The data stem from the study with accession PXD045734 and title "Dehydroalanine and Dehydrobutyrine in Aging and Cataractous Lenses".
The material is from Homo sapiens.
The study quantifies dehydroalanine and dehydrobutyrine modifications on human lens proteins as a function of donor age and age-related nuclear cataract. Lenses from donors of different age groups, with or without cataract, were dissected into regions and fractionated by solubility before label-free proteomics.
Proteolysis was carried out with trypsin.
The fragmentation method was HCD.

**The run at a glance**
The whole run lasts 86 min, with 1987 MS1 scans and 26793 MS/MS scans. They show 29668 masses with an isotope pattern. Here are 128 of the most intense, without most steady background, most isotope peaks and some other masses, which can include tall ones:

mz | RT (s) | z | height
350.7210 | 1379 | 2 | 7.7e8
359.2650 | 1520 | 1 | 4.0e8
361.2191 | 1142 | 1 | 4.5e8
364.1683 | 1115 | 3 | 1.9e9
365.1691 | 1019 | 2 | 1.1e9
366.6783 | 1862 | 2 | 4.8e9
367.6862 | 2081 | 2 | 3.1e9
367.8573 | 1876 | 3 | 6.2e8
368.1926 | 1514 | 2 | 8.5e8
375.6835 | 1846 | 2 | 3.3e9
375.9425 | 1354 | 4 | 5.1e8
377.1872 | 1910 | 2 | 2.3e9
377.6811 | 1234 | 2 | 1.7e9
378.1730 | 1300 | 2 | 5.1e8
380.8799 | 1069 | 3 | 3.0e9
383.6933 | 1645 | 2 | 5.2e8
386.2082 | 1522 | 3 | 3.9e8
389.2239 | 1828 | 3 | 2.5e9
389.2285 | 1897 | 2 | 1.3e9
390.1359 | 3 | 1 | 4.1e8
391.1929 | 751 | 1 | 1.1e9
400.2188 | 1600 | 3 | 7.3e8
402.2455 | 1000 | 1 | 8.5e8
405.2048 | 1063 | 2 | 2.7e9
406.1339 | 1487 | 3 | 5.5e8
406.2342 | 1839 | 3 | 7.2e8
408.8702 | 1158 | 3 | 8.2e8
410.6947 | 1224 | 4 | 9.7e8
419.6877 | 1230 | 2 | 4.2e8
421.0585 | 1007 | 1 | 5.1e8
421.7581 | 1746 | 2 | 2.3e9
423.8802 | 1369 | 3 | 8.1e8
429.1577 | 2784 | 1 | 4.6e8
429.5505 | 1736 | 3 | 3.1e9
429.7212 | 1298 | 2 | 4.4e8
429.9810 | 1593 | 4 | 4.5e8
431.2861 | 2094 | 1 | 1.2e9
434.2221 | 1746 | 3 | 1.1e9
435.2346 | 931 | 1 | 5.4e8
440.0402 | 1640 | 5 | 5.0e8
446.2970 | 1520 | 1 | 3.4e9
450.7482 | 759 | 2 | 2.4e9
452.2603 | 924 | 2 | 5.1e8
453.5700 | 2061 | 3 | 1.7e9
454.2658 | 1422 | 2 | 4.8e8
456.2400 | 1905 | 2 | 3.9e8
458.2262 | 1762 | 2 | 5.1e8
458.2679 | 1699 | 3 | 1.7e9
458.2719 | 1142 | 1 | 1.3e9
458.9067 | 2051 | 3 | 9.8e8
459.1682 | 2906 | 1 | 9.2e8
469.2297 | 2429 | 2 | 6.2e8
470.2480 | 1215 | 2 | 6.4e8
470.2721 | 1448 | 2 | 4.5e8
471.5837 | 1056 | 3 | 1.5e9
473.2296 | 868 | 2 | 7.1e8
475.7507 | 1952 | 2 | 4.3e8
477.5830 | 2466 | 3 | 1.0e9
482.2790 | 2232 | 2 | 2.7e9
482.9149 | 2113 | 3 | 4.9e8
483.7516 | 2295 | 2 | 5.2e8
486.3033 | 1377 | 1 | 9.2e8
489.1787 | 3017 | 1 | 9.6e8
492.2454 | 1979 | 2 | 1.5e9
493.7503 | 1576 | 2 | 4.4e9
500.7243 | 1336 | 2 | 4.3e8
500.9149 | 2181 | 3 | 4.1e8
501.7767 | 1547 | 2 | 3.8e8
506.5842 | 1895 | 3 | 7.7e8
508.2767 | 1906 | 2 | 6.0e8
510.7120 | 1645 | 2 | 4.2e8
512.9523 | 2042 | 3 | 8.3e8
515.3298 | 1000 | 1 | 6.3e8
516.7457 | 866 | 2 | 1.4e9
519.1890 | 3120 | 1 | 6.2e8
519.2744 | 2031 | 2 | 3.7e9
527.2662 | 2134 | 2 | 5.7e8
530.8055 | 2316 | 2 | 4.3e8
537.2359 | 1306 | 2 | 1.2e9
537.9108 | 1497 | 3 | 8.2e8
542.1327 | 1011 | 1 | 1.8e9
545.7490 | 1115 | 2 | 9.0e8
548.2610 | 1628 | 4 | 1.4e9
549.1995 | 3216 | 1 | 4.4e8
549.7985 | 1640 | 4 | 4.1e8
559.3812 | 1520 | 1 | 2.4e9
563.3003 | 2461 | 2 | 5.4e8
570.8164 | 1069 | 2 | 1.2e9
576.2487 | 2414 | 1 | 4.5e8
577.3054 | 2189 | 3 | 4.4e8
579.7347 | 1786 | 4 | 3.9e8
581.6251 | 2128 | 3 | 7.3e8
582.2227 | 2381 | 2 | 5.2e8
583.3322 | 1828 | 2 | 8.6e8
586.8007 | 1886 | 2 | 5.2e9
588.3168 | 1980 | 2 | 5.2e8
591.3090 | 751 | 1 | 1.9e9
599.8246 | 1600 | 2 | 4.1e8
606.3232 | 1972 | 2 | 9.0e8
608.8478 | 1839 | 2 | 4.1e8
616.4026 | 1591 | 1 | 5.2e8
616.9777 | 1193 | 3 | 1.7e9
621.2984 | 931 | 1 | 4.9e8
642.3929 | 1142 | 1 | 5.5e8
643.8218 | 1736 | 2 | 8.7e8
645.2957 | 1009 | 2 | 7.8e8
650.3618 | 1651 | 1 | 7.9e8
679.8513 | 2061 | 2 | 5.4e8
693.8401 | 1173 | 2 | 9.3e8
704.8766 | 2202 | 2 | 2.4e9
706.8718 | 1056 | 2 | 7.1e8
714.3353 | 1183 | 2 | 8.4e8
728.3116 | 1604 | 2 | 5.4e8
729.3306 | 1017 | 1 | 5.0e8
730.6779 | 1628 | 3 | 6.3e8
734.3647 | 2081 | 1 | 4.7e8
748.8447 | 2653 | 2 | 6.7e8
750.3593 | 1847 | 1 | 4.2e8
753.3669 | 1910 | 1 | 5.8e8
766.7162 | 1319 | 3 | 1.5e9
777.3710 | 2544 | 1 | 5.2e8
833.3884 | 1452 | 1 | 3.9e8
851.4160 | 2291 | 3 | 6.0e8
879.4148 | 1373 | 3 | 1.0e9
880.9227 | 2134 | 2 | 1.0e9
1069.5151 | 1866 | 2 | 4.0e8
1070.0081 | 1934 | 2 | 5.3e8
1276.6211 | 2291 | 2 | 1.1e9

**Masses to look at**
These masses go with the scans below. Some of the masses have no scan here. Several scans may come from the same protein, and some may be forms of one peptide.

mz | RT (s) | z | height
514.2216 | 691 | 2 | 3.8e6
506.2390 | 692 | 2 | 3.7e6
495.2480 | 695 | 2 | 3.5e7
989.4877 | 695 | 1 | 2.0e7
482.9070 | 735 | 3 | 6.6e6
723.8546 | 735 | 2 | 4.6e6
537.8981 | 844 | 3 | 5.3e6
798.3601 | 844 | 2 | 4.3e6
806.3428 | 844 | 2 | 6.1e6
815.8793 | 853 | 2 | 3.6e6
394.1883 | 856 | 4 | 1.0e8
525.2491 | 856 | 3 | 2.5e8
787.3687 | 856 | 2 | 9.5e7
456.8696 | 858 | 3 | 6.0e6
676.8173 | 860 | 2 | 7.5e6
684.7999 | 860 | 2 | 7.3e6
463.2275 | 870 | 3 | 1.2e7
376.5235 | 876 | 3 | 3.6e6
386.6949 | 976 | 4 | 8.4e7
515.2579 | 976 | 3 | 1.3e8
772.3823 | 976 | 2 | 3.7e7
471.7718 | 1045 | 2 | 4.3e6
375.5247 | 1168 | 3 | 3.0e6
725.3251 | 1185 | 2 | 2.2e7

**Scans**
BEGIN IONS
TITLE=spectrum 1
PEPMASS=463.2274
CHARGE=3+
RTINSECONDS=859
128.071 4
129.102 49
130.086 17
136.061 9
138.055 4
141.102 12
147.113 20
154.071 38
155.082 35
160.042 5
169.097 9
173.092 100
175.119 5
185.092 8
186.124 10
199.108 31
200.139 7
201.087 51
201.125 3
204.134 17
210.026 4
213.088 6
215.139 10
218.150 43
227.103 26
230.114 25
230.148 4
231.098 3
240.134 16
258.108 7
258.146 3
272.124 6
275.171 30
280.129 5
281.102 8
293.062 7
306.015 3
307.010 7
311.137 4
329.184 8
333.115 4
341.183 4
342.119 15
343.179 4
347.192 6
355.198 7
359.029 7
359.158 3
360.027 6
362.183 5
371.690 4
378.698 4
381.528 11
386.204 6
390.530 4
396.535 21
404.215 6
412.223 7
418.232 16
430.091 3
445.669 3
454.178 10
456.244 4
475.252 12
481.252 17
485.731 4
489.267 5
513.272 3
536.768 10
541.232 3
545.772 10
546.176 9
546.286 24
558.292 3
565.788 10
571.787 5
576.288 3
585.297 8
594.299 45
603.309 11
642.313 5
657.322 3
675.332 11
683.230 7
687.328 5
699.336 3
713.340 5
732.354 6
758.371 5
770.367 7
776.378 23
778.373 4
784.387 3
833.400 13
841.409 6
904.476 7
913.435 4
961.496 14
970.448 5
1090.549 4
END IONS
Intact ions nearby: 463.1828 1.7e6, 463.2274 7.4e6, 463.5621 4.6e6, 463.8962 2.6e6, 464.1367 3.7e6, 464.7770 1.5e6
Best candidate: AEPEK(cam)TEGAAEAK (medium, 70%)
From: Brain acid soluble protein 1 (BASP1, P80723), if the peptide is right
Assignments: 129.102 (y1-H2O), 130.086 (y1-NH3), 147.113 (y1), 173.092 (a2), 199.108 (int. EP-CO), 200.139 (y2-H2O), 201.087 (b2), 201.125 (y2-NH3), 213.088 (int. TE-H2O), 218.150 (y2), 227.103 (int. EP), 231.098 (int. TE), 258.108 (int. EGA), 272.124 (int. AAE), 280.129 (b3-H2O), 329.184 (y3-H2O), 347.192 (y3), 359.158 (int. TEGA), 396.535 (y11 3+), 418.232 (y4), 481.252 (y9 2+), 485.731 (b9 2+), 489.267 (y5), 536.768 (y10-H2O 2+), 545.772 (y10 2+), 546.286 (y6), 585.297 (y11-H2O 2+), 594.299 (y11 2+), 642.313 (int. PEK(cam)TE), 657.322 (y7-H2O), 675.332 (y7), 699.336 (int. PEK(cam)TEG), 713.340 (b6), 758.371 (y8-H2O), 776.378 (y8), 961.496 (y9), 970.448 (b9)

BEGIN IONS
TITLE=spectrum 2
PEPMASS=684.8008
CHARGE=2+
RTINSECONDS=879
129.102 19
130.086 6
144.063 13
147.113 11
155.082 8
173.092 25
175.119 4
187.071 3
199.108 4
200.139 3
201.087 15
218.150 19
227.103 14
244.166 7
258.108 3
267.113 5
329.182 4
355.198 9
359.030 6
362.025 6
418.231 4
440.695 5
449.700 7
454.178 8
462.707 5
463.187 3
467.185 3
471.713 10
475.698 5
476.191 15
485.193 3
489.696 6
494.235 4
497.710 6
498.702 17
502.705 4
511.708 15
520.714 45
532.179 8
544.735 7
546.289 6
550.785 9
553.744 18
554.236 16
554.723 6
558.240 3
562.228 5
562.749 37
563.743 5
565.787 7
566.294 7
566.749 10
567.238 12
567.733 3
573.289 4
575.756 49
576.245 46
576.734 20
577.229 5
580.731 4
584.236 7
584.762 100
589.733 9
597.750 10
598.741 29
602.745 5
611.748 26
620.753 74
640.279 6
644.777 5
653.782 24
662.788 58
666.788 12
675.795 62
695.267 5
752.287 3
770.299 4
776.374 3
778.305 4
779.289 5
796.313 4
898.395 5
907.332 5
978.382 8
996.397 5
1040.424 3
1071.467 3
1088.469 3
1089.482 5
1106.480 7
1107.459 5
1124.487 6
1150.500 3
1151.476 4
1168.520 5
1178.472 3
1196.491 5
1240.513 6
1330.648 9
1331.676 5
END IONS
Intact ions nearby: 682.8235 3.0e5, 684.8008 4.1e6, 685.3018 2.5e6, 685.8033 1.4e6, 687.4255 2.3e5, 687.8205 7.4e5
Best candidate: AEPEKTEGAAEAK and a calcium ion in place of two protons (+37.947 Da), position not fixed by the fragments (fairly high, 90%)
From: Brain acid soluble protein 1 (BASP1, P80723)
Assignments: 129.102 (y1-H2O), 130.086 (y1-NH3), 147.113 (y1), 173.092 (a2), 200.139 (y2-H2O), 201.087 (b2), 218.150 (y2), 329.182 (y3-H2O), 355.198 (int. PEK), 418.231 (y4), 462.707 (y9-H2O 2+), 467.185 (b9-H2O 2+), 471.713 (y9 2+), 476.191 (b9 2+), 502.705 (b10-H2O 2+), 511.708 (b10 2+), 546.289 (y6), 575.756 (y11-H2O 2+), 576.245 (y11-NH3 2+), 584.762 (y11 2+), 602.745 (b12-H2O 2+), 611.748 (b12 2+), 640.279 (y12-H2O 2+), 675.795 (parent-H2O 2+), 695.267 (y7-H2O), 796.313 (y8-H2O), 1071.467 (y10), 1150.500 (y11-H2O), 1168.520 (y11)

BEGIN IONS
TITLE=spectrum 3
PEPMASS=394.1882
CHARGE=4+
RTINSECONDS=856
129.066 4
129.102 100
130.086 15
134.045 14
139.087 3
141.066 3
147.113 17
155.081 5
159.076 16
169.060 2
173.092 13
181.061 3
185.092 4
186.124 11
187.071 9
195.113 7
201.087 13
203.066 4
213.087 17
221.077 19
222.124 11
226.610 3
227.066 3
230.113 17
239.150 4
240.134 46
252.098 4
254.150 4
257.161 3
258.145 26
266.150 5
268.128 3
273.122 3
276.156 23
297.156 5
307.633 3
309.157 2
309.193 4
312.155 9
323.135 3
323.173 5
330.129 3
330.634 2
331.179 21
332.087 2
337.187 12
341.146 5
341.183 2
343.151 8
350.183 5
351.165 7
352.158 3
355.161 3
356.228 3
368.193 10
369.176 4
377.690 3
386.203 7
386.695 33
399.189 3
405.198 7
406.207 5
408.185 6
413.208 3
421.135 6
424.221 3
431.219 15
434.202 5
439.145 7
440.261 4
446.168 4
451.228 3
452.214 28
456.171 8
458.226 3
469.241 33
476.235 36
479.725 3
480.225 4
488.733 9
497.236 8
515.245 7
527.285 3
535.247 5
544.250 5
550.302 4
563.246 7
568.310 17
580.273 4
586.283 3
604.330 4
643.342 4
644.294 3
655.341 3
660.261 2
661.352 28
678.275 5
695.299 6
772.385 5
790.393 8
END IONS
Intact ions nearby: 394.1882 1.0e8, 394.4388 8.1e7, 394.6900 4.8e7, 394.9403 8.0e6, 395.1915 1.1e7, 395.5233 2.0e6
Best candidate: EKPDQDAEGKAEEK (high, 99%)
From: Brain acid soluble protein 1 (BASP1, P80723)
Assignments: 129.102 (y1-H2O), 130.086 (y1-NH3), 147.113 (y1), 226.610 (b4-H2O 2+), 240.134 (b2-H2O), 257.161 (int. GKA), 258.145 (b2), 276.156 (y2), 330.129 (int. AEE), 331.179 (y6 2+), 337.187 (b3-H2O), 341.146 (int. PDQ), 341.183 (int. KPD), 386.203 (int. AEGK), 386.695 (y7-H2O 2+), 405.198 (y3), 431.219 (y8 2+), 452.214 (b4-H2O), 456.171 (int. PDQD), 458.226 (y4-H2O), 469.241 (int. KPDQ), 476.235 (y4), 479.725 (y9-H2O 2+), 488.733 (y9 2+), 544.250 (y10-NH3 2+), 580.273 (b5-H2O), 604.330 (y5), 643.342 (y6-H2O), 661.352 (y6), 695.299 (b6-H2O), 772.385 (y7-H2O), 790.393 (y7)

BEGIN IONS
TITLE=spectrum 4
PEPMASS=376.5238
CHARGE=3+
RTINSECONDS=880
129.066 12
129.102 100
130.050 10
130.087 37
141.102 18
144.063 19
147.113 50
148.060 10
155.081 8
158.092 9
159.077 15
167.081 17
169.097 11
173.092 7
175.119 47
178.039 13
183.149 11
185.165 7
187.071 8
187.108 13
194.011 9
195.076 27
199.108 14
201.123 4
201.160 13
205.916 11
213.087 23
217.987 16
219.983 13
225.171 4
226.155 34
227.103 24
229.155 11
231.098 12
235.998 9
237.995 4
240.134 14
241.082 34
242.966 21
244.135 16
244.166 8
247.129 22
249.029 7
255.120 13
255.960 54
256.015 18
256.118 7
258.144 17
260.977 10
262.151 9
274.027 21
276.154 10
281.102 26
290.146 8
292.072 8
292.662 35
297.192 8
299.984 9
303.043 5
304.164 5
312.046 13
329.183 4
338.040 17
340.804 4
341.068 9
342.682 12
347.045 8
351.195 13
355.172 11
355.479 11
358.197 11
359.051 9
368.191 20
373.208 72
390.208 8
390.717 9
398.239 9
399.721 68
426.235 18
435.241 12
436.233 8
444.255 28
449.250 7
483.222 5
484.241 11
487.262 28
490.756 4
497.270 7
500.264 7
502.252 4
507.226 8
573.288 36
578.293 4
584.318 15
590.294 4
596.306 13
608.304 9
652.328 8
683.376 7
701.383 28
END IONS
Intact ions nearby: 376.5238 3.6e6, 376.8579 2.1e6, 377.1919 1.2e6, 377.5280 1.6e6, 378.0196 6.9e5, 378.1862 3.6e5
Best candidate: EEAPKAEPEK (high, 99%)
From: Brain acid soluble protein 1 (BASP1, P80723)
Assignments: 129.102 (y1-H2O), 130.087 (y1-NH3), 147.113 (y1), 187.108 (y3 2+), 231.098 (a2), 241.082 (b2-H2O), 258.144 (y2-H2O), 276.154 (y2), 297.192 (int. APK), 329.183 (int. KAE), 342.682 (y6-NH3 2+), 351.195 (y6 2+), 373.208 (y3), 390.717 (y7-H2O 2+), 399.721 (y7 2+), 426.235 (y8-H2O 2+), 435.241 (y8 2+), 484.241 (y4-H2O), 490.756 (y9-H2O 2+), 502.252 (y4), 573.288 (y5), 608.304 (b6-H2O), 652.328 (int. PKAEPE), 683.376 (y6-H2O), 701.383 (y6)

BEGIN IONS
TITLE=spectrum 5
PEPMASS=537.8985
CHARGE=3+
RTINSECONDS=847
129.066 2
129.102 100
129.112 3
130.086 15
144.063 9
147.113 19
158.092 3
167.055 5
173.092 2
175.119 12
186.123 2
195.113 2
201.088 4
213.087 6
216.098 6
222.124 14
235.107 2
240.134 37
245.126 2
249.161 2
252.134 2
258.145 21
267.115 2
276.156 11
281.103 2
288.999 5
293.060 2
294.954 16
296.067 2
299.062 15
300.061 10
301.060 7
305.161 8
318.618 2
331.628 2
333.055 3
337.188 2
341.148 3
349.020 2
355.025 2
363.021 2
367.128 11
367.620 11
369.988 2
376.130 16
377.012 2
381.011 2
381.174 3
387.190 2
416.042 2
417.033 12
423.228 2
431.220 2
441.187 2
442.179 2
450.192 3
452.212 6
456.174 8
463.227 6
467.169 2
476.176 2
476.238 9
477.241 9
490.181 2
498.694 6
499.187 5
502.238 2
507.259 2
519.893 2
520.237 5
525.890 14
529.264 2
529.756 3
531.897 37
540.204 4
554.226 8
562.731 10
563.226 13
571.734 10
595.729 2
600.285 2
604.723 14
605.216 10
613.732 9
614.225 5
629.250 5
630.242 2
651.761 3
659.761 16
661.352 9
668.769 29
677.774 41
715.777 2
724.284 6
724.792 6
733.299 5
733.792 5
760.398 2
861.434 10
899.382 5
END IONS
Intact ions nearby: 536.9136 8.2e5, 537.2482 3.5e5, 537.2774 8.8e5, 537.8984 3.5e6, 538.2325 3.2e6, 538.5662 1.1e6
Compared with scan 3, this peptide measures about 37.95 Da heavier. Recurring here: that scan's b2, y1, y2, y4, y6 and y8 2+.
Best candidate: EKPDQDAEGKAEEK, carrying a calcium ion in place of two protons (+37.947 Da) at an undetermined site (fairly high, 90%)
From: Brain acid soluble protein 1 (BASP1, P80723)
Assignments: 129.102 (y1-H2O), 130.086 (y1-NH3), 147.113 (y1), 173.092 (int. AE-CO), 186.123 (int. GK), 201.088 (int. AE), 213.087 (int. PD), 240.134 (b2-H2O), 258.145 (b2), 276.156 (y2), 337.188 (b3-H2O), 341.148 (int. PDQ), 367.128 (b6-H2O 2+), 367.620 (b6-NH3 2+), 376.130 (b6 2+), 387.190 (y3-H2O), 431.220 (y8 2+), 452.212 (b4-H2O), 467.169 (b8-H2O 2+), 476.176 (b8 2+), 476.238 (y4), 498.694 (y9-H2O 2+), 499.187 (y9-NH3 2+), 531.897 (parent-H2O 3+), 562.731 (y10-H2O 2+), 563.226 (y10-NH3 2+), 571.734 (y10 2+), 595.729 (b11-NH3 2+), 629.250 (y11 2+), 659.761 (b12-H2O 2+), 661.352 (y6), 668.769 (b12 2+), 677.774 (y12 2+), 724.284 (b13-H2O 2+), 724.792 (b13-H2O 2+ isotope), 733.299 (b13 2+), 861.434 (y8)

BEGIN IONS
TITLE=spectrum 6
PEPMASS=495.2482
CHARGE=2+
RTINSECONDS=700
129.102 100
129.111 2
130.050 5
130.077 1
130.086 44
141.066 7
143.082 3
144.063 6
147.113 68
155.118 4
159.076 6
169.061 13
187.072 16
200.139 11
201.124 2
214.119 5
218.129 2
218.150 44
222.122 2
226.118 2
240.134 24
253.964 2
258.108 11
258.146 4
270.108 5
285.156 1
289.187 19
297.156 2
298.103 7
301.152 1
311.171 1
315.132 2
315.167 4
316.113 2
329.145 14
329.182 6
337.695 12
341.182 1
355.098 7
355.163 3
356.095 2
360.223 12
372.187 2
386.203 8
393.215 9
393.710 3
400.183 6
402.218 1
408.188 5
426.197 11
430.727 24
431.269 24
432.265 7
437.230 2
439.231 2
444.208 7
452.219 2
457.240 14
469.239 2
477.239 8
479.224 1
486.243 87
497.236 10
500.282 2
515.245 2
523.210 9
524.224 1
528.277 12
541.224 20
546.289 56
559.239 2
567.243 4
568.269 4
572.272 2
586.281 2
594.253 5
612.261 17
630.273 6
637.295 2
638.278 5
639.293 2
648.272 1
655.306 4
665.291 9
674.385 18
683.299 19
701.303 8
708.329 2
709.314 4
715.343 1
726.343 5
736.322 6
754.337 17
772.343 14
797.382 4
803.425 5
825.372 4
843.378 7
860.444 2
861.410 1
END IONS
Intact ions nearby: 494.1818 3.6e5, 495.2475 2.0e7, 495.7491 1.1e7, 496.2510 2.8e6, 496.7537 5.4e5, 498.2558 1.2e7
Best candidate: EGEKDAAAAK (high, 99%)
From: Brain acid soluble protein 1 (BASP1, P80723)
Assignments: 129.102 (y1-H2O), 130.086 (y1-NH3), 143.082 (int. AA), 147.113 (y1), 159.076 (a2), 169.061 (b2-H2O), 187.072 (b2), 200.139 (y2-H2O), 201.124 (y2-NH3), 214.119 (int. AAA), 218.150 (y2), 240.134 (int. EK-H2O), 258.108 (int. DAA), 258.146 (int. EK), 285.156 (int. AAAA), 289.187 (y3), 297.156 (int. GEK-H2O), 298.103 (b3-H2O), 315.167 (int. GEK), 316.113 (b3), 329.145 (int. DAAA), 329.182 (y7-NH3 2+), 337.695 (y7 2+), 360.223 (y4), 386.203 (int. KDAA), 393.215 (y8-H2O 2+), 402.218 (y8 2+), 426.197 (b4-H2O), 430.727 (y9 2+), 444.208 (b4), 486.243 (parent-H2O 2+), 528.277 (y6-H2O), 541.224 (b5-H2O), 546.289 (y6), 559.239 (b5), 612.261 (b6-H2O), 630.273 (b6), 674.385 (y7), 683.299 (b7-H2O), 701.303 (b7), 754.337 (b8-H2O), 772.343 (b8), 803.425 (y8), 825.372 (b9-H2O), 843.378 (b9), 860.444 (y9)

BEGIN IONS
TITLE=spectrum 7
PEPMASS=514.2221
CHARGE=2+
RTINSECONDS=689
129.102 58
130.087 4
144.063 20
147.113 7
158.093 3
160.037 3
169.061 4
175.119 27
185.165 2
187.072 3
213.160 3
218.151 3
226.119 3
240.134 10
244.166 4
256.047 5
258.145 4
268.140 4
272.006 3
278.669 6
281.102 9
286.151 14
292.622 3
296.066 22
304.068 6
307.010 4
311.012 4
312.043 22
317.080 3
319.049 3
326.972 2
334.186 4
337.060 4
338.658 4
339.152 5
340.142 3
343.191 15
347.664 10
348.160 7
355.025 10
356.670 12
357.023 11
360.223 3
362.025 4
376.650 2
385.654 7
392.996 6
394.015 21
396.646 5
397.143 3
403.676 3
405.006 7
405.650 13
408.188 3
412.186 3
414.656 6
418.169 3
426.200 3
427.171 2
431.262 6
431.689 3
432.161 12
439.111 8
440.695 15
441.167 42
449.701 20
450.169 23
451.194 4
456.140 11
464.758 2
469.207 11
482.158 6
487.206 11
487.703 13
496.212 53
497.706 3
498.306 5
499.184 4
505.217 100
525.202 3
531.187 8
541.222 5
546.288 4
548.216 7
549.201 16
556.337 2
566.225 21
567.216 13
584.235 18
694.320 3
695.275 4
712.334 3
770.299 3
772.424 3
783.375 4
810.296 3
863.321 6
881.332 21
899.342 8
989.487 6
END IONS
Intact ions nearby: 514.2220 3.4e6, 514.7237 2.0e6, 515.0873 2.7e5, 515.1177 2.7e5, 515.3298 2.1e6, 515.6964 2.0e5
Relative to scan 6, this peptide measures about 37.95 Da heavier. Recurring here: that scan's b2, y1, y2 and y4. Moved by the same mass, divided by the ion's charge: scan 6's b8 to 810.296, b9 to 881.332, y6 to 584.235, y7 to 712.334, y7 2+ to 356.670.
Best candidate: EGEKDAAAAK + a calcium ion in place of two protons (+37.947 Da) (site open) (fairly high, 90%)
From: Brain acid soluble protein 1 (BASP1, P80723)
Assignments: 129.102 (y1-H2O), 130.087 (y1-NH3), 147.113 (y1), 169.061 (b2-H2O), 187.072 (b2), 218.151 (y2), 292.622 (y6 2+), 347.664 (y7-H2O 2+), 348.160 (y7-NH3 2+), 356.670 (y7 2+), 360.223 (y4), 396.646 (b8-H2O 2+), 397.143 (b8-NH3 2+), 405.650 (b8 2+), 412.186 (y8-H2O 2+), 426.200 (b4-H2O), 431.262 (y5), 432.161 (b9-H2O 2+), 440.695 (y9-H2O 2+), 441.167 (b9 2+), 449.701 (y9 2+), 482.158 (int. EKD(ca)A), 505.217 (parent-H2O 2+), 566.225 (y6-H2O), 584.235 (y6), 694.320 (y7-H2O), 712.334 (y7), 810.296 (b8), 863.321 (b9-H2O), 881.332 (b9)

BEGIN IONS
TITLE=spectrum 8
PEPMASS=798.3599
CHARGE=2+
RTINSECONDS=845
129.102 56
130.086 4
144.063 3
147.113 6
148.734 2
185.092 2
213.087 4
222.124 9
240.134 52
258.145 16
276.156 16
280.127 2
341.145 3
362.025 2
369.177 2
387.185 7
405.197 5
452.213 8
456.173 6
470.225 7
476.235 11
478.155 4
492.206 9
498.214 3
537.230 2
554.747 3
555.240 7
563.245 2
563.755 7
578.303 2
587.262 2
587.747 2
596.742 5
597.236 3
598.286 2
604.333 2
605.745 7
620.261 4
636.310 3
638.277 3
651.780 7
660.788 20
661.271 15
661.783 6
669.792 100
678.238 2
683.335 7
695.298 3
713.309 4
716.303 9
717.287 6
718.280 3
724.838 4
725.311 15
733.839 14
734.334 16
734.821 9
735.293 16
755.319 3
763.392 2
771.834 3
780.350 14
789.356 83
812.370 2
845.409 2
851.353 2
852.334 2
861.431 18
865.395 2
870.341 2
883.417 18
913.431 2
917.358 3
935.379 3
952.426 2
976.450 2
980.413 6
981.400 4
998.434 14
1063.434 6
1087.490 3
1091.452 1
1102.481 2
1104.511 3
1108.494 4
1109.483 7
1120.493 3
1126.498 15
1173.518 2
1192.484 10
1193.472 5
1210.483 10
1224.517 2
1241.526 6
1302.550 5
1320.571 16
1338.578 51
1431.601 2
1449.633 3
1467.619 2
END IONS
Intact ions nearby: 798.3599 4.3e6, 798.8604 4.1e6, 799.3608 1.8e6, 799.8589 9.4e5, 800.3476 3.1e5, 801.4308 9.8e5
Relative to scan 3, the neutral mass is about 21.98 Da heavier. Recurring here: scan 3's b2, y1, y2, y3, y4 and y5.
Best candidate: EKPDQDAEGKAEEK with a sodium ion in place of a proton (+21.982 Da) (unlocalised) (fairly high, 90%)
From: Brain acid soluble protein 1 (BASP1, P80723)
Assignments: 129.102 (y1-H2O), 130.086 (y1-NH3), 147.113 (y1), 185.092 (int. PD-CO), 213.087 (int. PD), 240.134 (b2-H2O), 258.145 (b2), 276.156 (y2), 341.145 (int. PDQ), 387.185 (y3-H2O), 405.197 (y3), 452.213 (b4-H2O), 470.225 (b4), 476.235 (y4), 478.155 (int. PDQD(na)), 554.747 (y10-H2O 2+), 555.240 (y10-NH3 2+), 563.755 (y10 2+), 587.262 (b11-H2O 2+), 587.747 (b11-NH3 2+), 598.286 (b5), 604.333 (y5), 651.780 (b12-H2O 2+), 660.788 (b12 2+), 669.792 (y12 2+), 678.238 (int. PDQD(na)AE), 716.303 (b13-H2O 2+), 717.287 (b6-H2O), 724.838 (y13-H2O 2+), 725.311 (b13 2+), 733.839 (y13 2+), 734.334 (y13 2+ isotope), 735.293 (b6), 789.356 (parent-H2O 2+), 861.431 (y8), 917.358 (b8-H2O), 935.379 (b8), 998.434 (y9), 1102.481 (b10-H2O), 1108.494 (y10-H2O), 1109.483 (y10-NH3), 1120.493 (b10), 1126.498 (y10), 1173.518 (b11-H2O), 1241.526 (y11), 1302.550 (b12-H2O), 1320.571 (b12), 1338.578 (y12), 1431.601 (b13-H2O)

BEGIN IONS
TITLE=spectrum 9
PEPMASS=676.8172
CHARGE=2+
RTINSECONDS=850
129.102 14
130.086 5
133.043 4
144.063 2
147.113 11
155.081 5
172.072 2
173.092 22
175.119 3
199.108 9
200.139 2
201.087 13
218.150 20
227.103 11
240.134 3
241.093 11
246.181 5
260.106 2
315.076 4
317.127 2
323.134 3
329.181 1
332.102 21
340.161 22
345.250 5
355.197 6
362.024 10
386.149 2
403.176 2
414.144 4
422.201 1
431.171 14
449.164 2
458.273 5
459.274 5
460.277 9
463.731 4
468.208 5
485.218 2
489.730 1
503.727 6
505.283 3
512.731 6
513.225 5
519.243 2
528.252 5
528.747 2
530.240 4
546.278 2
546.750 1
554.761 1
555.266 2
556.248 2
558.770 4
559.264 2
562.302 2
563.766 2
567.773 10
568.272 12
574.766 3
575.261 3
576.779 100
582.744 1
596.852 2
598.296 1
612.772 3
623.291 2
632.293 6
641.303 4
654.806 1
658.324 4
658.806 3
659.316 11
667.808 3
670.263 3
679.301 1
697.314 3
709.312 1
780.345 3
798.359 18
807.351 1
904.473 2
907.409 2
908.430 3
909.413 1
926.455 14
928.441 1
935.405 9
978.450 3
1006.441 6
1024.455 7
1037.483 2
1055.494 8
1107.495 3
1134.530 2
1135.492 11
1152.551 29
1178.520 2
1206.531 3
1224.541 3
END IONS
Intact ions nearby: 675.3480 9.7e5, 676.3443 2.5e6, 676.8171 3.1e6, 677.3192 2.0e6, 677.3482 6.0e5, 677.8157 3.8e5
Against scan 2, this peptide measures about 15.97 Da lighter. Shared peaks include that scan's b2, y1 and y2. Moved by the same mass, divided by the ion's charge: scan 2's b9 2+ to 468.208, b10 2+ to 503.727, y9 2+ to 463.731, y10 to 1055.494, y11 to 1152.551.
Best candidate: AEPEKTEGAAEAK + a sodium ion in place of a proton (+21.982 Da) (site open) (fairly high, 90%)
From: Brain acid soluble protein 1 (BASP1, P80723)
Assignments: 129.102 (y1-H2O), 130.086 (y1-NH3), 147.113 (y1), 173.092 (a2), 199.108 (int. EP-CO), 200.139 (y2-H2O), 201.087 (b2), 218.150 (y2), 227.103 (int. EP), 329.181 (y3-H2O), 355.197 (int. PEK), 463.731 (y9 2+), 468.208 (b9 2+), 503.727 (b10 2+), 519.243 (y10-H2O 2+), 528.252 (y10 2+), 567.773 (y11-H2O 2+), 568.272 (y11-NH3 2+), 576.779 (y11 2+), 632.293 (y12-H2O 2+), 641.303 (y12 2+), 667.808 (parent-H2O 2+), 679.301 (y7-H2O), 697.314 (y7), 780.345 (y8-H2O), 798.359 (y8), 807.351 (b7), 907.409 (a9), 926.455 (y9), 935.405 (b9), 978.450 (a10), 1006.441 (b10), 1037.483 (y10-H2O), 1055.494 (y10), 1107.495 (a11), 1134.530 (y11-H2O), 1135.492 (b11), 1152.551 (y11), 1206.531 (b12)

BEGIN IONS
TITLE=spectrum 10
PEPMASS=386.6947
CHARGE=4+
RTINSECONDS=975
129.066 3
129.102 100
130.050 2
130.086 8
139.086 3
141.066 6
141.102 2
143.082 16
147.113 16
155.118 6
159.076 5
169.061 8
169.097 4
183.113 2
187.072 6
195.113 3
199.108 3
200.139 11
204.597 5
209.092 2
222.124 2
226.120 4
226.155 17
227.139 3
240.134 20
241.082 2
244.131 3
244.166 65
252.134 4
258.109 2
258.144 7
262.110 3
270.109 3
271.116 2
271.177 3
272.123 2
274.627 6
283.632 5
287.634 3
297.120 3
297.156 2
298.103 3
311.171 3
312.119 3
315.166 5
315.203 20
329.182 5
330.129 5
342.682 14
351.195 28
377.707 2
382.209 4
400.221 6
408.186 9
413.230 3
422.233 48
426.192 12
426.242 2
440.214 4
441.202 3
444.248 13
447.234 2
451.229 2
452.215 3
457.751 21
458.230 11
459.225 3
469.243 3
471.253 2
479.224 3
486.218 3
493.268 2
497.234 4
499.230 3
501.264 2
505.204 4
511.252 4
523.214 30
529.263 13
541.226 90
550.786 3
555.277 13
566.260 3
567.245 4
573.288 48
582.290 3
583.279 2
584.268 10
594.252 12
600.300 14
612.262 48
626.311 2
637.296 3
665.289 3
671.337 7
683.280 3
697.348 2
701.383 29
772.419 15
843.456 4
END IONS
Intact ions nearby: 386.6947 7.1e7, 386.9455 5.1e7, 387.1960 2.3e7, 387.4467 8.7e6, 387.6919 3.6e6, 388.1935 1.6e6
Against scan 6, this peptide measures about 554.27 Da heavier. Shared peaks include scan 6's b2 and y1. Shifted by that mass: that scan's y2 to 772.419 (y7 here), y3 to 843.456 (y8 here).
Best candidate: EGEKDAAAAKEEAPK (high, 99%)
From: Brain acid soluble protein 1 (BASP1, P80723)
Assignments: 129.102 (y1-H2O), 130.086 (y1-NH3), 141.102 (int. AP-CO), 143.082 (int. AA), 147.113 (y1), 159.076 (a2), 169.061 (b2-H2O), 169.097 (int. AP), 187.072 (b2), 200.139 (int. AK), 226.155 (y2-H2O), 227.139 (y2-NH3), 244.131 (int. KD), 244.166 (y2), 258.109 (int. DAA), 258.144 (y7 3+), 271.116 (b5-H2O 2+), 271.177 (int. AAK), 297.156 (int. GEK-H2O), 298.103 (b3-H2O), 312.119 (int. EEA-H2O), 315.166 (int. GEK), 315.203 (y3), 329.182 (y10 3+), 330.129 (int. EEA), 342.682 (y6-NH3 2+), 351.195 (y6 2+), 377.707 (y7-H2O 2+), 400.221 (int. AAKE), 413.230 (y8-H2O 2+), 422.233 (y8 2+), 444.248 (y4), 457.751 (y9 2+), 493.268 (y10 2+), 541.226 (b5-H2O), 550.786 (y11 2+), 555.277 (y5-H2O), 573.288 (y5), 612.262 (b6-H2O), 701.383 (y6), 772.419 (y7), 843.456 (y8)

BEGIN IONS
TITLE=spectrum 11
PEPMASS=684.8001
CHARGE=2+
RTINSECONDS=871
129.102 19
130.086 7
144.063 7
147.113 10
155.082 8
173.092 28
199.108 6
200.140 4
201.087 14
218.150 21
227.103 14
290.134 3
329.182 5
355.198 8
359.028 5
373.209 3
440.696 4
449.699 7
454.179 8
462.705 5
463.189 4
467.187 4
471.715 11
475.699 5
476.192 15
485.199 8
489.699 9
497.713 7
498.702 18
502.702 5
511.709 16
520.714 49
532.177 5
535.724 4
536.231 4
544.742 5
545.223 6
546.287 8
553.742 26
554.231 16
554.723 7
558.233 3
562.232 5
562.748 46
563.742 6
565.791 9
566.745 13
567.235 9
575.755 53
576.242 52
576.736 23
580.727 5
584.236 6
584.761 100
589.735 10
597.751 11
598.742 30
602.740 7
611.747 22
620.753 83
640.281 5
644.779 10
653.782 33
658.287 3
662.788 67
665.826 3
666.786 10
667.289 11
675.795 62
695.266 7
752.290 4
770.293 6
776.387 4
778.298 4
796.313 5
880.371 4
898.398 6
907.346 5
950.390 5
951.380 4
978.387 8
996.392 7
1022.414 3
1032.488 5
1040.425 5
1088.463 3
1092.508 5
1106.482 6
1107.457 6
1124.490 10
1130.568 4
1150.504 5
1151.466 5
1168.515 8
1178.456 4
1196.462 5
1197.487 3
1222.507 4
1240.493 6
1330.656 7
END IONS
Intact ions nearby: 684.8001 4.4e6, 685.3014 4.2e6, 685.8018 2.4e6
The same precursor as scan 2 and at about the same time. A modification may sit on another residue here, which would move the fragments between the two sites. Recurring here: scan 2's b9 2+, b10 2+, b12 2+, y1, y2, y6, y11 and y11 2+.
Best candidate: AEPEKTEGAAEAK + a calcium ion in place of two protons (+37.947 Da) (site open) (fairly high, 90%)
From: Brain acid soluble protein 1 (BASP1, P80723)
Assignments: 129.102 (y1-H2O), 130.086 (y1-NH3), 147.113 (y1), 173.092 (a2), 200.140 (y2-H2O), 201.087 (b2), 218.150 (y2), 329.182 (y3-H2O), 467.187 (b9-H2O 2+), 476.192 (b9 2+), 502.702 (b10-H2O 2+), 511.709 (b10 2+), 536.231 (y10 2+), 546.287 (y6), 575.755 (y11-H2O 2+), 576.242 (y11-NH3 2+), 584.761 (y11 2+), 602.740 (b12-H2O 2+), 611.747 (b12 2+), 640.281 (y12-H2O 2+), 675.795 (parent-H2O 2+), 776.387 (y8), 951.380 (b9), 1022.414 (b10), 1150.504 (y11-H2O), 1151.466 (b11), 1168.515 (y11)

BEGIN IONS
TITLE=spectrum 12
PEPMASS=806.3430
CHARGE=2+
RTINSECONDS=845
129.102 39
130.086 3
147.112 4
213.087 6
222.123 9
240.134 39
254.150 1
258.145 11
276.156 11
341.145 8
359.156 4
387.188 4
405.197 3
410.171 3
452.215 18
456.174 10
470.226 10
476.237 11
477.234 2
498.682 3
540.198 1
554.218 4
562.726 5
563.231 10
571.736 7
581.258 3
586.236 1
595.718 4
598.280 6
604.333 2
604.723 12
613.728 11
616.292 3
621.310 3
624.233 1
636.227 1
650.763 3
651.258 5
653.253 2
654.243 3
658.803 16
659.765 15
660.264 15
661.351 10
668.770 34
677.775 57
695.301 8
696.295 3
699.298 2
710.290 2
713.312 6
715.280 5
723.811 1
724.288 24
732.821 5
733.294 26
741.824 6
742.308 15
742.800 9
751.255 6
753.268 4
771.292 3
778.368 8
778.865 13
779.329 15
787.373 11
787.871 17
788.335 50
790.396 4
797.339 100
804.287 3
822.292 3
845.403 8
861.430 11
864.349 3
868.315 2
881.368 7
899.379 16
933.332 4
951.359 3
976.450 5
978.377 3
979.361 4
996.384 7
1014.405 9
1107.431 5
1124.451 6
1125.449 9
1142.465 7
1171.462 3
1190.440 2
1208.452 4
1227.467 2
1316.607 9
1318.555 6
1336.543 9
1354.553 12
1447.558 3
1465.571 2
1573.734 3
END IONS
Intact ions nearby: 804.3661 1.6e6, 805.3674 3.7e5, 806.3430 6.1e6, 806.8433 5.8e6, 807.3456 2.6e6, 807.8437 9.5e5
Same neutral mass as scan 5, at another charge and at about the same time. The peaks in common include that scan's b13 2+, y1, y2, y4, y6, y8, y10 2+ and y12 2+.
Best candidate: EKPDQDAEGKAEEK with a calcium ion in place of two protons (+37.947 Da) (unlocalised) (fairly high, 90%)
From: Brain acid soluble protein 1 (BASP1, P80723)
Assignments: 129.102 (y1-H2O), 130.086 (y1-NH3), 147.112 (y1), 213.087 (int. PD), 240.134 (b2-H2O), 258.145 (b2), 276.156 (y2), 341.145 (int. PDQ), 387.188 (y3-H2O), 405.197 (y3), 452.215 (b4-H2O), 470.226 (b4), 476.237 (y4), 562.726 (y10-H2O 2+), 571.736 (y10 2+), 581.258 (b5-NH3), 598.280 (b5), 604.333 (y5), 659.765 (b12-H2O 2+), 660.264 (b12-NH3 2+), 661.351 (y6), 668.770 (b12 2+), 677.775 (y12 2+), 724.288 (b13-H2O 2+), 732.821 (y13-H2O 2+), 733.294 (b13 2+), 741.824 (y13 2+), 751.255 (b6), 790.396 (y7), 797.339 (parent-H2O 2+), 804.287 (b7-H2O), 822.292 (b7), 861.430 (y8), 933.332 (b8-H2O), 996.384 (y9-H2O), 1014.405 (y9), 1124.451 (y10-H2O), 1125.449 (y10-NH3), 1142.465 (y10), 1336.543 (b12), 1354.553 (y12), 1447.558 (b13-H2O), 1465.571 (b13)

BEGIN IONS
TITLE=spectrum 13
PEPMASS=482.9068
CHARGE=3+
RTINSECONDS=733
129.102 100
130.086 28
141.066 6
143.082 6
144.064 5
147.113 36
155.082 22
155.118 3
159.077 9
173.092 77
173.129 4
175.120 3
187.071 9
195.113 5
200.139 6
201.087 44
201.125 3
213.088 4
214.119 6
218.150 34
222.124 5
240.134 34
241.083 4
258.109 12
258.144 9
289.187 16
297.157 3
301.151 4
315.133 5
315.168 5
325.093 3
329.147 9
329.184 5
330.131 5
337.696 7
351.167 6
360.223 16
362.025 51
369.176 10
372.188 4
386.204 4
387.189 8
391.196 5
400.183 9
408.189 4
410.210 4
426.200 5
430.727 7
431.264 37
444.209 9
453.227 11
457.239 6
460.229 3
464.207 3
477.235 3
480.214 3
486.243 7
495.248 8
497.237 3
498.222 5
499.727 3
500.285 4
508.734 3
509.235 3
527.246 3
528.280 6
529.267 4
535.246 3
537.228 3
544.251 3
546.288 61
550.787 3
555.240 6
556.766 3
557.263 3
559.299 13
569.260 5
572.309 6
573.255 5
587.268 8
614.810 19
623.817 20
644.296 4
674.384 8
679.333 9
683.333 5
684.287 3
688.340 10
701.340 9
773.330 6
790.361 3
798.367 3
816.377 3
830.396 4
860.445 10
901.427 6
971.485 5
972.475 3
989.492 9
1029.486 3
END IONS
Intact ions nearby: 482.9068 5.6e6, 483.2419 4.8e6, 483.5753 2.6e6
Compared with scan 6, this peptide measures about 457.22 Da heavier. Recurring here: that scan's y2, y3, y4, y6, y7, y7 2+, y9 and y9 2+. Shifted by that mass: that scan's b2 to 644.296 (b6 here), b3 to 773.330 (b7 here), b4 to 901.427 (b8 here).
Best candidate: AEEKEGEKDAAAAK (high, 99%)
From: Brain acid soluble protein 1 (BASP1, P80723)
Assignments: 129.102 (y1-H2O), 130.086 (y1-NH3), 143.082 (int. AA), 147.113 (y1), 159.077 (int. EG-CO), 173.092 (a2), 187.071 (int. EG), 200.139 (y2-H2O), 201.087 (b2), 201.125 (y2-NH3), 214.119 (int. AAA), 218.150 (y2), 240.134 (int. EK-H2O), 258.109 (int. DAA), 258.144 (int. EK), 289.187 (y3), 297.157 (int. KEG-H2O), 315.168 (int. KEG), 329.147 (int. DAAA), 329.184 (y7-NH3 2+), 330.131 (b3), 337.696 (y7 2+), 360.223 (y4), 369.176 (int. EEK-H2O), 386.204 (int. KDAA), 387.189 (int. EEK), 430.727 (y9 2+), 431.264 (y5), 444.209 (int. EKEG), 477.235 (parent-NH3 3+), 486.243 (y10-H2O 2+), 495.248 (y10 2+), 499.727 (b9-H2O 2+), 508.734 (b9 2+), 509.235 (b9 2+ isotope), 528.280 (y6-H2O), 529.267 (y6-NH3), 535.246 (b10-H2O 2+), 544.251 (b10 2+), 546.288 (y6), 550.787 (y11-NH3 2+), 559.299 (y11 2+), 569.260 (b5-H2O), 587.268 (b5), 614.810 (y12-H2O 2+), 623.817 (y12 2+), 644.296 (b6), 674.384 (y7), 679.333 (y13-H2O 2+), 688.340 (y13 2+), 773.330 (b7), 860.445 (y9), 901.427 (b8), 971.485 (y10-H2O), 989.492 (y10)

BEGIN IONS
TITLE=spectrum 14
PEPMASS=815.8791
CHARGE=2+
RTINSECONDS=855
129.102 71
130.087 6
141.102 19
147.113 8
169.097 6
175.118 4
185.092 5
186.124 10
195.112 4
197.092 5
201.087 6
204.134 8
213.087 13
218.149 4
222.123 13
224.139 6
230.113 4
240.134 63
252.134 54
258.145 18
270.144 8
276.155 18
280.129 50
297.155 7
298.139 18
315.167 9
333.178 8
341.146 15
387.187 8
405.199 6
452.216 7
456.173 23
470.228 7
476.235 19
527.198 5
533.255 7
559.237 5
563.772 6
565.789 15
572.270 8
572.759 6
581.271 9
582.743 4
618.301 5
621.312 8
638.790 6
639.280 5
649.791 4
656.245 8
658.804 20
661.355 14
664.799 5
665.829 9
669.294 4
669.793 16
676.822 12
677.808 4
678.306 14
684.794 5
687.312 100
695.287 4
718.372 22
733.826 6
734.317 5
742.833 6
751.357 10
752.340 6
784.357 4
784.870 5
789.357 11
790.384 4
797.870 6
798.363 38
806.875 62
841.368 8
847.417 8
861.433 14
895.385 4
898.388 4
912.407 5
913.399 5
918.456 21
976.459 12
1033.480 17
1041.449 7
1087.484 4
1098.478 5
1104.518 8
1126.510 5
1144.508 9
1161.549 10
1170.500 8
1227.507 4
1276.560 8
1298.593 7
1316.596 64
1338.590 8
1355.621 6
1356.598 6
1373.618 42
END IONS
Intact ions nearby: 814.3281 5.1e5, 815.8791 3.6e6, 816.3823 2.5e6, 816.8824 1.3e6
Relative to scan 3, the neutral mass is about 57.02 Da heavier. The peaks in common include that scan's b2, y1, y2, y3 and y4. Shifted by that mass: scan 3's y5 to 661.355, y6 to 718.372, y7 to 847.417.
Best candidate: EKPDQDAEGK(cam)AEEK (medium, 75%)
From: Brain acid soluble protein 1 (BASP1, P80723), if the peptide is right
Assignments: 129.102 (y1-H2O), 130.087 (y1-NH3), 147.113 (y1), 185.092 (int. PD-CO), 201.087 (int. AE), 213.087 (int. PD), 240.134 (b2-H2O), 258.145 (b2), 276.155 (y2), 341.146 (int. PDQ), 387.187 (y3-H2O), 405.199 (y3), 452.216 (b4-H2O), 456.173 (int. PDQD), 470.228 (b4), 476.235 (y4), 572.270 (y10-H2O 2+), 572.759 (y10-NH3 2+), 581.271 (y10 2+), 638.790 (y11 2+), 661.355 (y5), 669.294 (b12-H2O 2+), 669.793 (b12-NH3 2+), 678.306 (b12 2+), 687.312 (y12 2+), 695.287 (b6-H2O), 718.372 (y6), 733.826 (b13-H2O 2+), 734.317 (b13-NH3 2+), 742.833 (b13 2+), 751.357 (y13 2+), 784.357 (b7), 806.875 (parent-H2O 2+), 847.417 (y7), 895.385 (b8-H2O), 913.399 (b8), 918.456 (y8), 1033.480 (y9), 1144.508 (y10-NH3), 1161.549 (y10), 1276.560 (y11), 1338.590 (b12-NH3), 1355.621 (b12), 1356.598 (y12-NH3), 1373.618 (y12)

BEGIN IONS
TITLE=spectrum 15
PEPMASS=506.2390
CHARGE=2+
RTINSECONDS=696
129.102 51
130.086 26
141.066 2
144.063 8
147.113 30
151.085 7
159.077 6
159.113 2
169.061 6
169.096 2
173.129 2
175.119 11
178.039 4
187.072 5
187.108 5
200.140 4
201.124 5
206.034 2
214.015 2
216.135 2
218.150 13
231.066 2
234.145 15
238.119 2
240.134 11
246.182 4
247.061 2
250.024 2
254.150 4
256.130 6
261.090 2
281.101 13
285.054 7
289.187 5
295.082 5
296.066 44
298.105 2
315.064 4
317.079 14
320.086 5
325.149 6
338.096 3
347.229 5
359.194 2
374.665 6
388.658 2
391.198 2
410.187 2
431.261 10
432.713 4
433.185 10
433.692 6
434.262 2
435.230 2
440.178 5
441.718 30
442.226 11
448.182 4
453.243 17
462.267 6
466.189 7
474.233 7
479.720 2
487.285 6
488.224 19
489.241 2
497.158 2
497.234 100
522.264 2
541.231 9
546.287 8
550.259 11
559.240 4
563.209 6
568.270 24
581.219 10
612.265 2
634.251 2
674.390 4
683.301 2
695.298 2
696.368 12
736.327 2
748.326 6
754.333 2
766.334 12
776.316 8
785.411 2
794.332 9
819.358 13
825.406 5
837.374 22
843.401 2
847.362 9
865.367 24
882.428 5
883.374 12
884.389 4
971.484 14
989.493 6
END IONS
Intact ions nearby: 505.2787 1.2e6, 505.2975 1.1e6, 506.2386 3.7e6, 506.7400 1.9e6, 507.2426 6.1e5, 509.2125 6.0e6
Relative to scan 6, the neutral mass is about 21.98 Da heavier. The peaks in common include scan 6's b2, y1, y2, y3, y6 and y7. Shifted by that mass: scan 6's b3 to 338.096, b4 to 466.189, b5 to 581.219, b8 to 794.332, b9 to 865.367.
Best candidate: EGEKDAAAAK and a sodium ion in place of a proton (+21.982 Da), position not fixed by the fragments (fairly high, 90%)
From: Brain acid soluble protein 1 (BASP1, P80723)
Assignments: 129.102 (y1-H2O), 130.086 (y1-NH3), 147.113 (y1), 159.077 (a2), 169.061 (b2-H2O), 187.072 (b2), 200.140 (y2-H2O), 201.124 (y2-NH3), 216.135 (y5 2+), 218.150 (y2), 289.187 (y3), 320.086 (b3-H2O), 338.096 (b3), 388.658 (b8-H2O 2+), 431.261 (y5), 432.713 (y9-H2O 2+), 433.185 (b9 2+), 441.718 (y9 2+), 448.182 (b4-H2O), 466.189 (b4), 497.234 (parent-H2O 2+), 546.287 (y6), 563.209 (b5-H2O), 581.219 (b5), 634.251 (b6-H2O), 674.390 (y7), 766.334 (a8), 776.316 (b8-H2O), 794.332 (b8), 825.406 (y8), 837.374 (a9), 847.362 (b9-H2O), 865.367 (b9), 882.428 (y9)

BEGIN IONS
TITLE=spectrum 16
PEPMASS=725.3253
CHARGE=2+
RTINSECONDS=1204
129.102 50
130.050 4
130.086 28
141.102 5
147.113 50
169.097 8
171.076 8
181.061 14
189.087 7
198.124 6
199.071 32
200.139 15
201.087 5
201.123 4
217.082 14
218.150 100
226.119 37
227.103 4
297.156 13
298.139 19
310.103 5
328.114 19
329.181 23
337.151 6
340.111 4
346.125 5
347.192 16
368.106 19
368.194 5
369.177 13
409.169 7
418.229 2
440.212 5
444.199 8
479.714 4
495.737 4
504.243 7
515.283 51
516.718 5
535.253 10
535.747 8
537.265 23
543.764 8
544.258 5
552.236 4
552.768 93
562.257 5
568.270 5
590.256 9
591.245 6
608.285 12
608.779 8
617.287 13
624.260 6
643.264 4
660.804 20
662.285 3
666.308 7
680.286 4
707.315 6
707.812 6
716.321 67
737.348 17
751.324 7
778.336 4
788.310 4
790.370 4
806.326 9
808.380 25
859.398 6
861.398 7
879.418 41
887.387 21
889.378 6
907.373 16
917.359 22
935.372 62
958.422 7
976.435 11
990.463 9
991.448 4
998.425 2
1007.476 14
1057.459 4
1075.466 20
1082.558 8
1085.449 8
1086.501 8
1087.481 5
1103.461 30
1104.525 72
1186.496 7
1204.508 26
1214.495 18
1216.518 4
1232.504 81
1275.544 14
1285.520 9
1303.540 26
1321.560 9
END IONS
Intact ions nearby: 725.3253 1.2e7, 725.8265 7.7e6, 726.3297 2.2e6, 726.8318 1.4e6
Best candidate: unassigned

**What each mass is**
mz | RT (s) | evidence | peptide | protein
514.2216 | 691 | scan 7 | EGEKDAAAAK with a calcium ion in place of two protons (+37.947 Da); the site is not settled | BASP1
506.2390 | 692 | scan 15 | EGEKDAAAAK and a sodium ion in place of a proton (+21.982 Da), position not fixed by the fragments | BASP1
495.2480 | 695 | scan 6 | EGEKDAAAAK | BASP1
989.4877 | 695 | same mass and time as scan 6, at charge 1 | EGEKDAAAAK | BASP1
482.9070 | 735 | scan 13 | AEEKEGEKDAAAAK | BASP1
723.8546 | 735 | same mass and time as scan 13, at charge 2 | AEEKEGEKDAAAAK | BASP1
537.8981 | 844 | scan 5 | EKPDQDAEGKAEEK + a calcium ion in place of two protons (+37.947 Da) (site open) | BASP1
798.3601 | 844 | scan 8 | EKPDQDAEGKAEEK plus a sodium ion in place of a proton (+21.982 Da), site not determined | BASP1
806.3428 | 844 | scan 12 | EKPDQDAEGKAEEK + a calcium ion in place of two protons (+37.947 Da) (site open) | BASP1
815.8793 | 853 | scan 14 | EKPDQDAEGK(cam)AEEK (uncertain) | BASP1, if the peptide is right
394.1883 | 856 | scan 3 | EKPDQDAEGKAEEK | BASP1
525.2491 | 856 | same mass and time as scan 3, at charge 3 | EKPDQDAEGKAEEK | BASP1
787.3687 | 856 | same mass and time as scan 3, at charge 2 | EKPDQDAEGKAEEK | BASP1
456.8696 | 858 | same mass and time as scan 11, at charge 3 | AEPEKTEGAAEAK plus a calcium ion in place of two protons (+37.947 Da), site not determined | BASP1
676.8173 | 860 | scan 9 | AEPEKTEGAAEAK and a sodium ion in place of a proton (+21.982 Da), position not fixed by the fragments | BASP1
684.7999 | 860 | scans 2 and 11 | AEPEKTEGAAEAK, carrying a calcium ion in place of two protons (+37.947 Da) at an undetermined site | BASP1
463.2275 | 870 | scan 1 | AEPEK(cam)TEGAAEAK (uncertain) | BASP1, if the peptide is right
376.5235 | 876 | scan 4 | EEAPKAEPEK | BASP1
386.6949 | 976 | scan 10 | EGEKDAAAAKEEAPK | BASP1
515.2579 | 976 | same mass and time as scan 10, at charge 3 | EGEKDAAAAKEEAPK | BASP1
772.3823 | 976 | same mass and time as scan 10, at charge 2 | EGEKDAAAAKEEAPK | BASP1
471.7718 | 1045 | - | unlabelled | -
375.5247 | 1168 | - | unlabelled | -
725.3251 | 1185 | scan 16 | unlabelled | -

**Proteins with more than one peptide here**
- Scans 2, 3, 4, 5, 6, 7, 8, 9, 10, 11, 12, 13 and 15: 6 peptides of Brain acid soluble protein 1 (BASP1, P80723). These scans cover residues 56-97 of its 227 residues. Scans 1 and 14 may belong here too.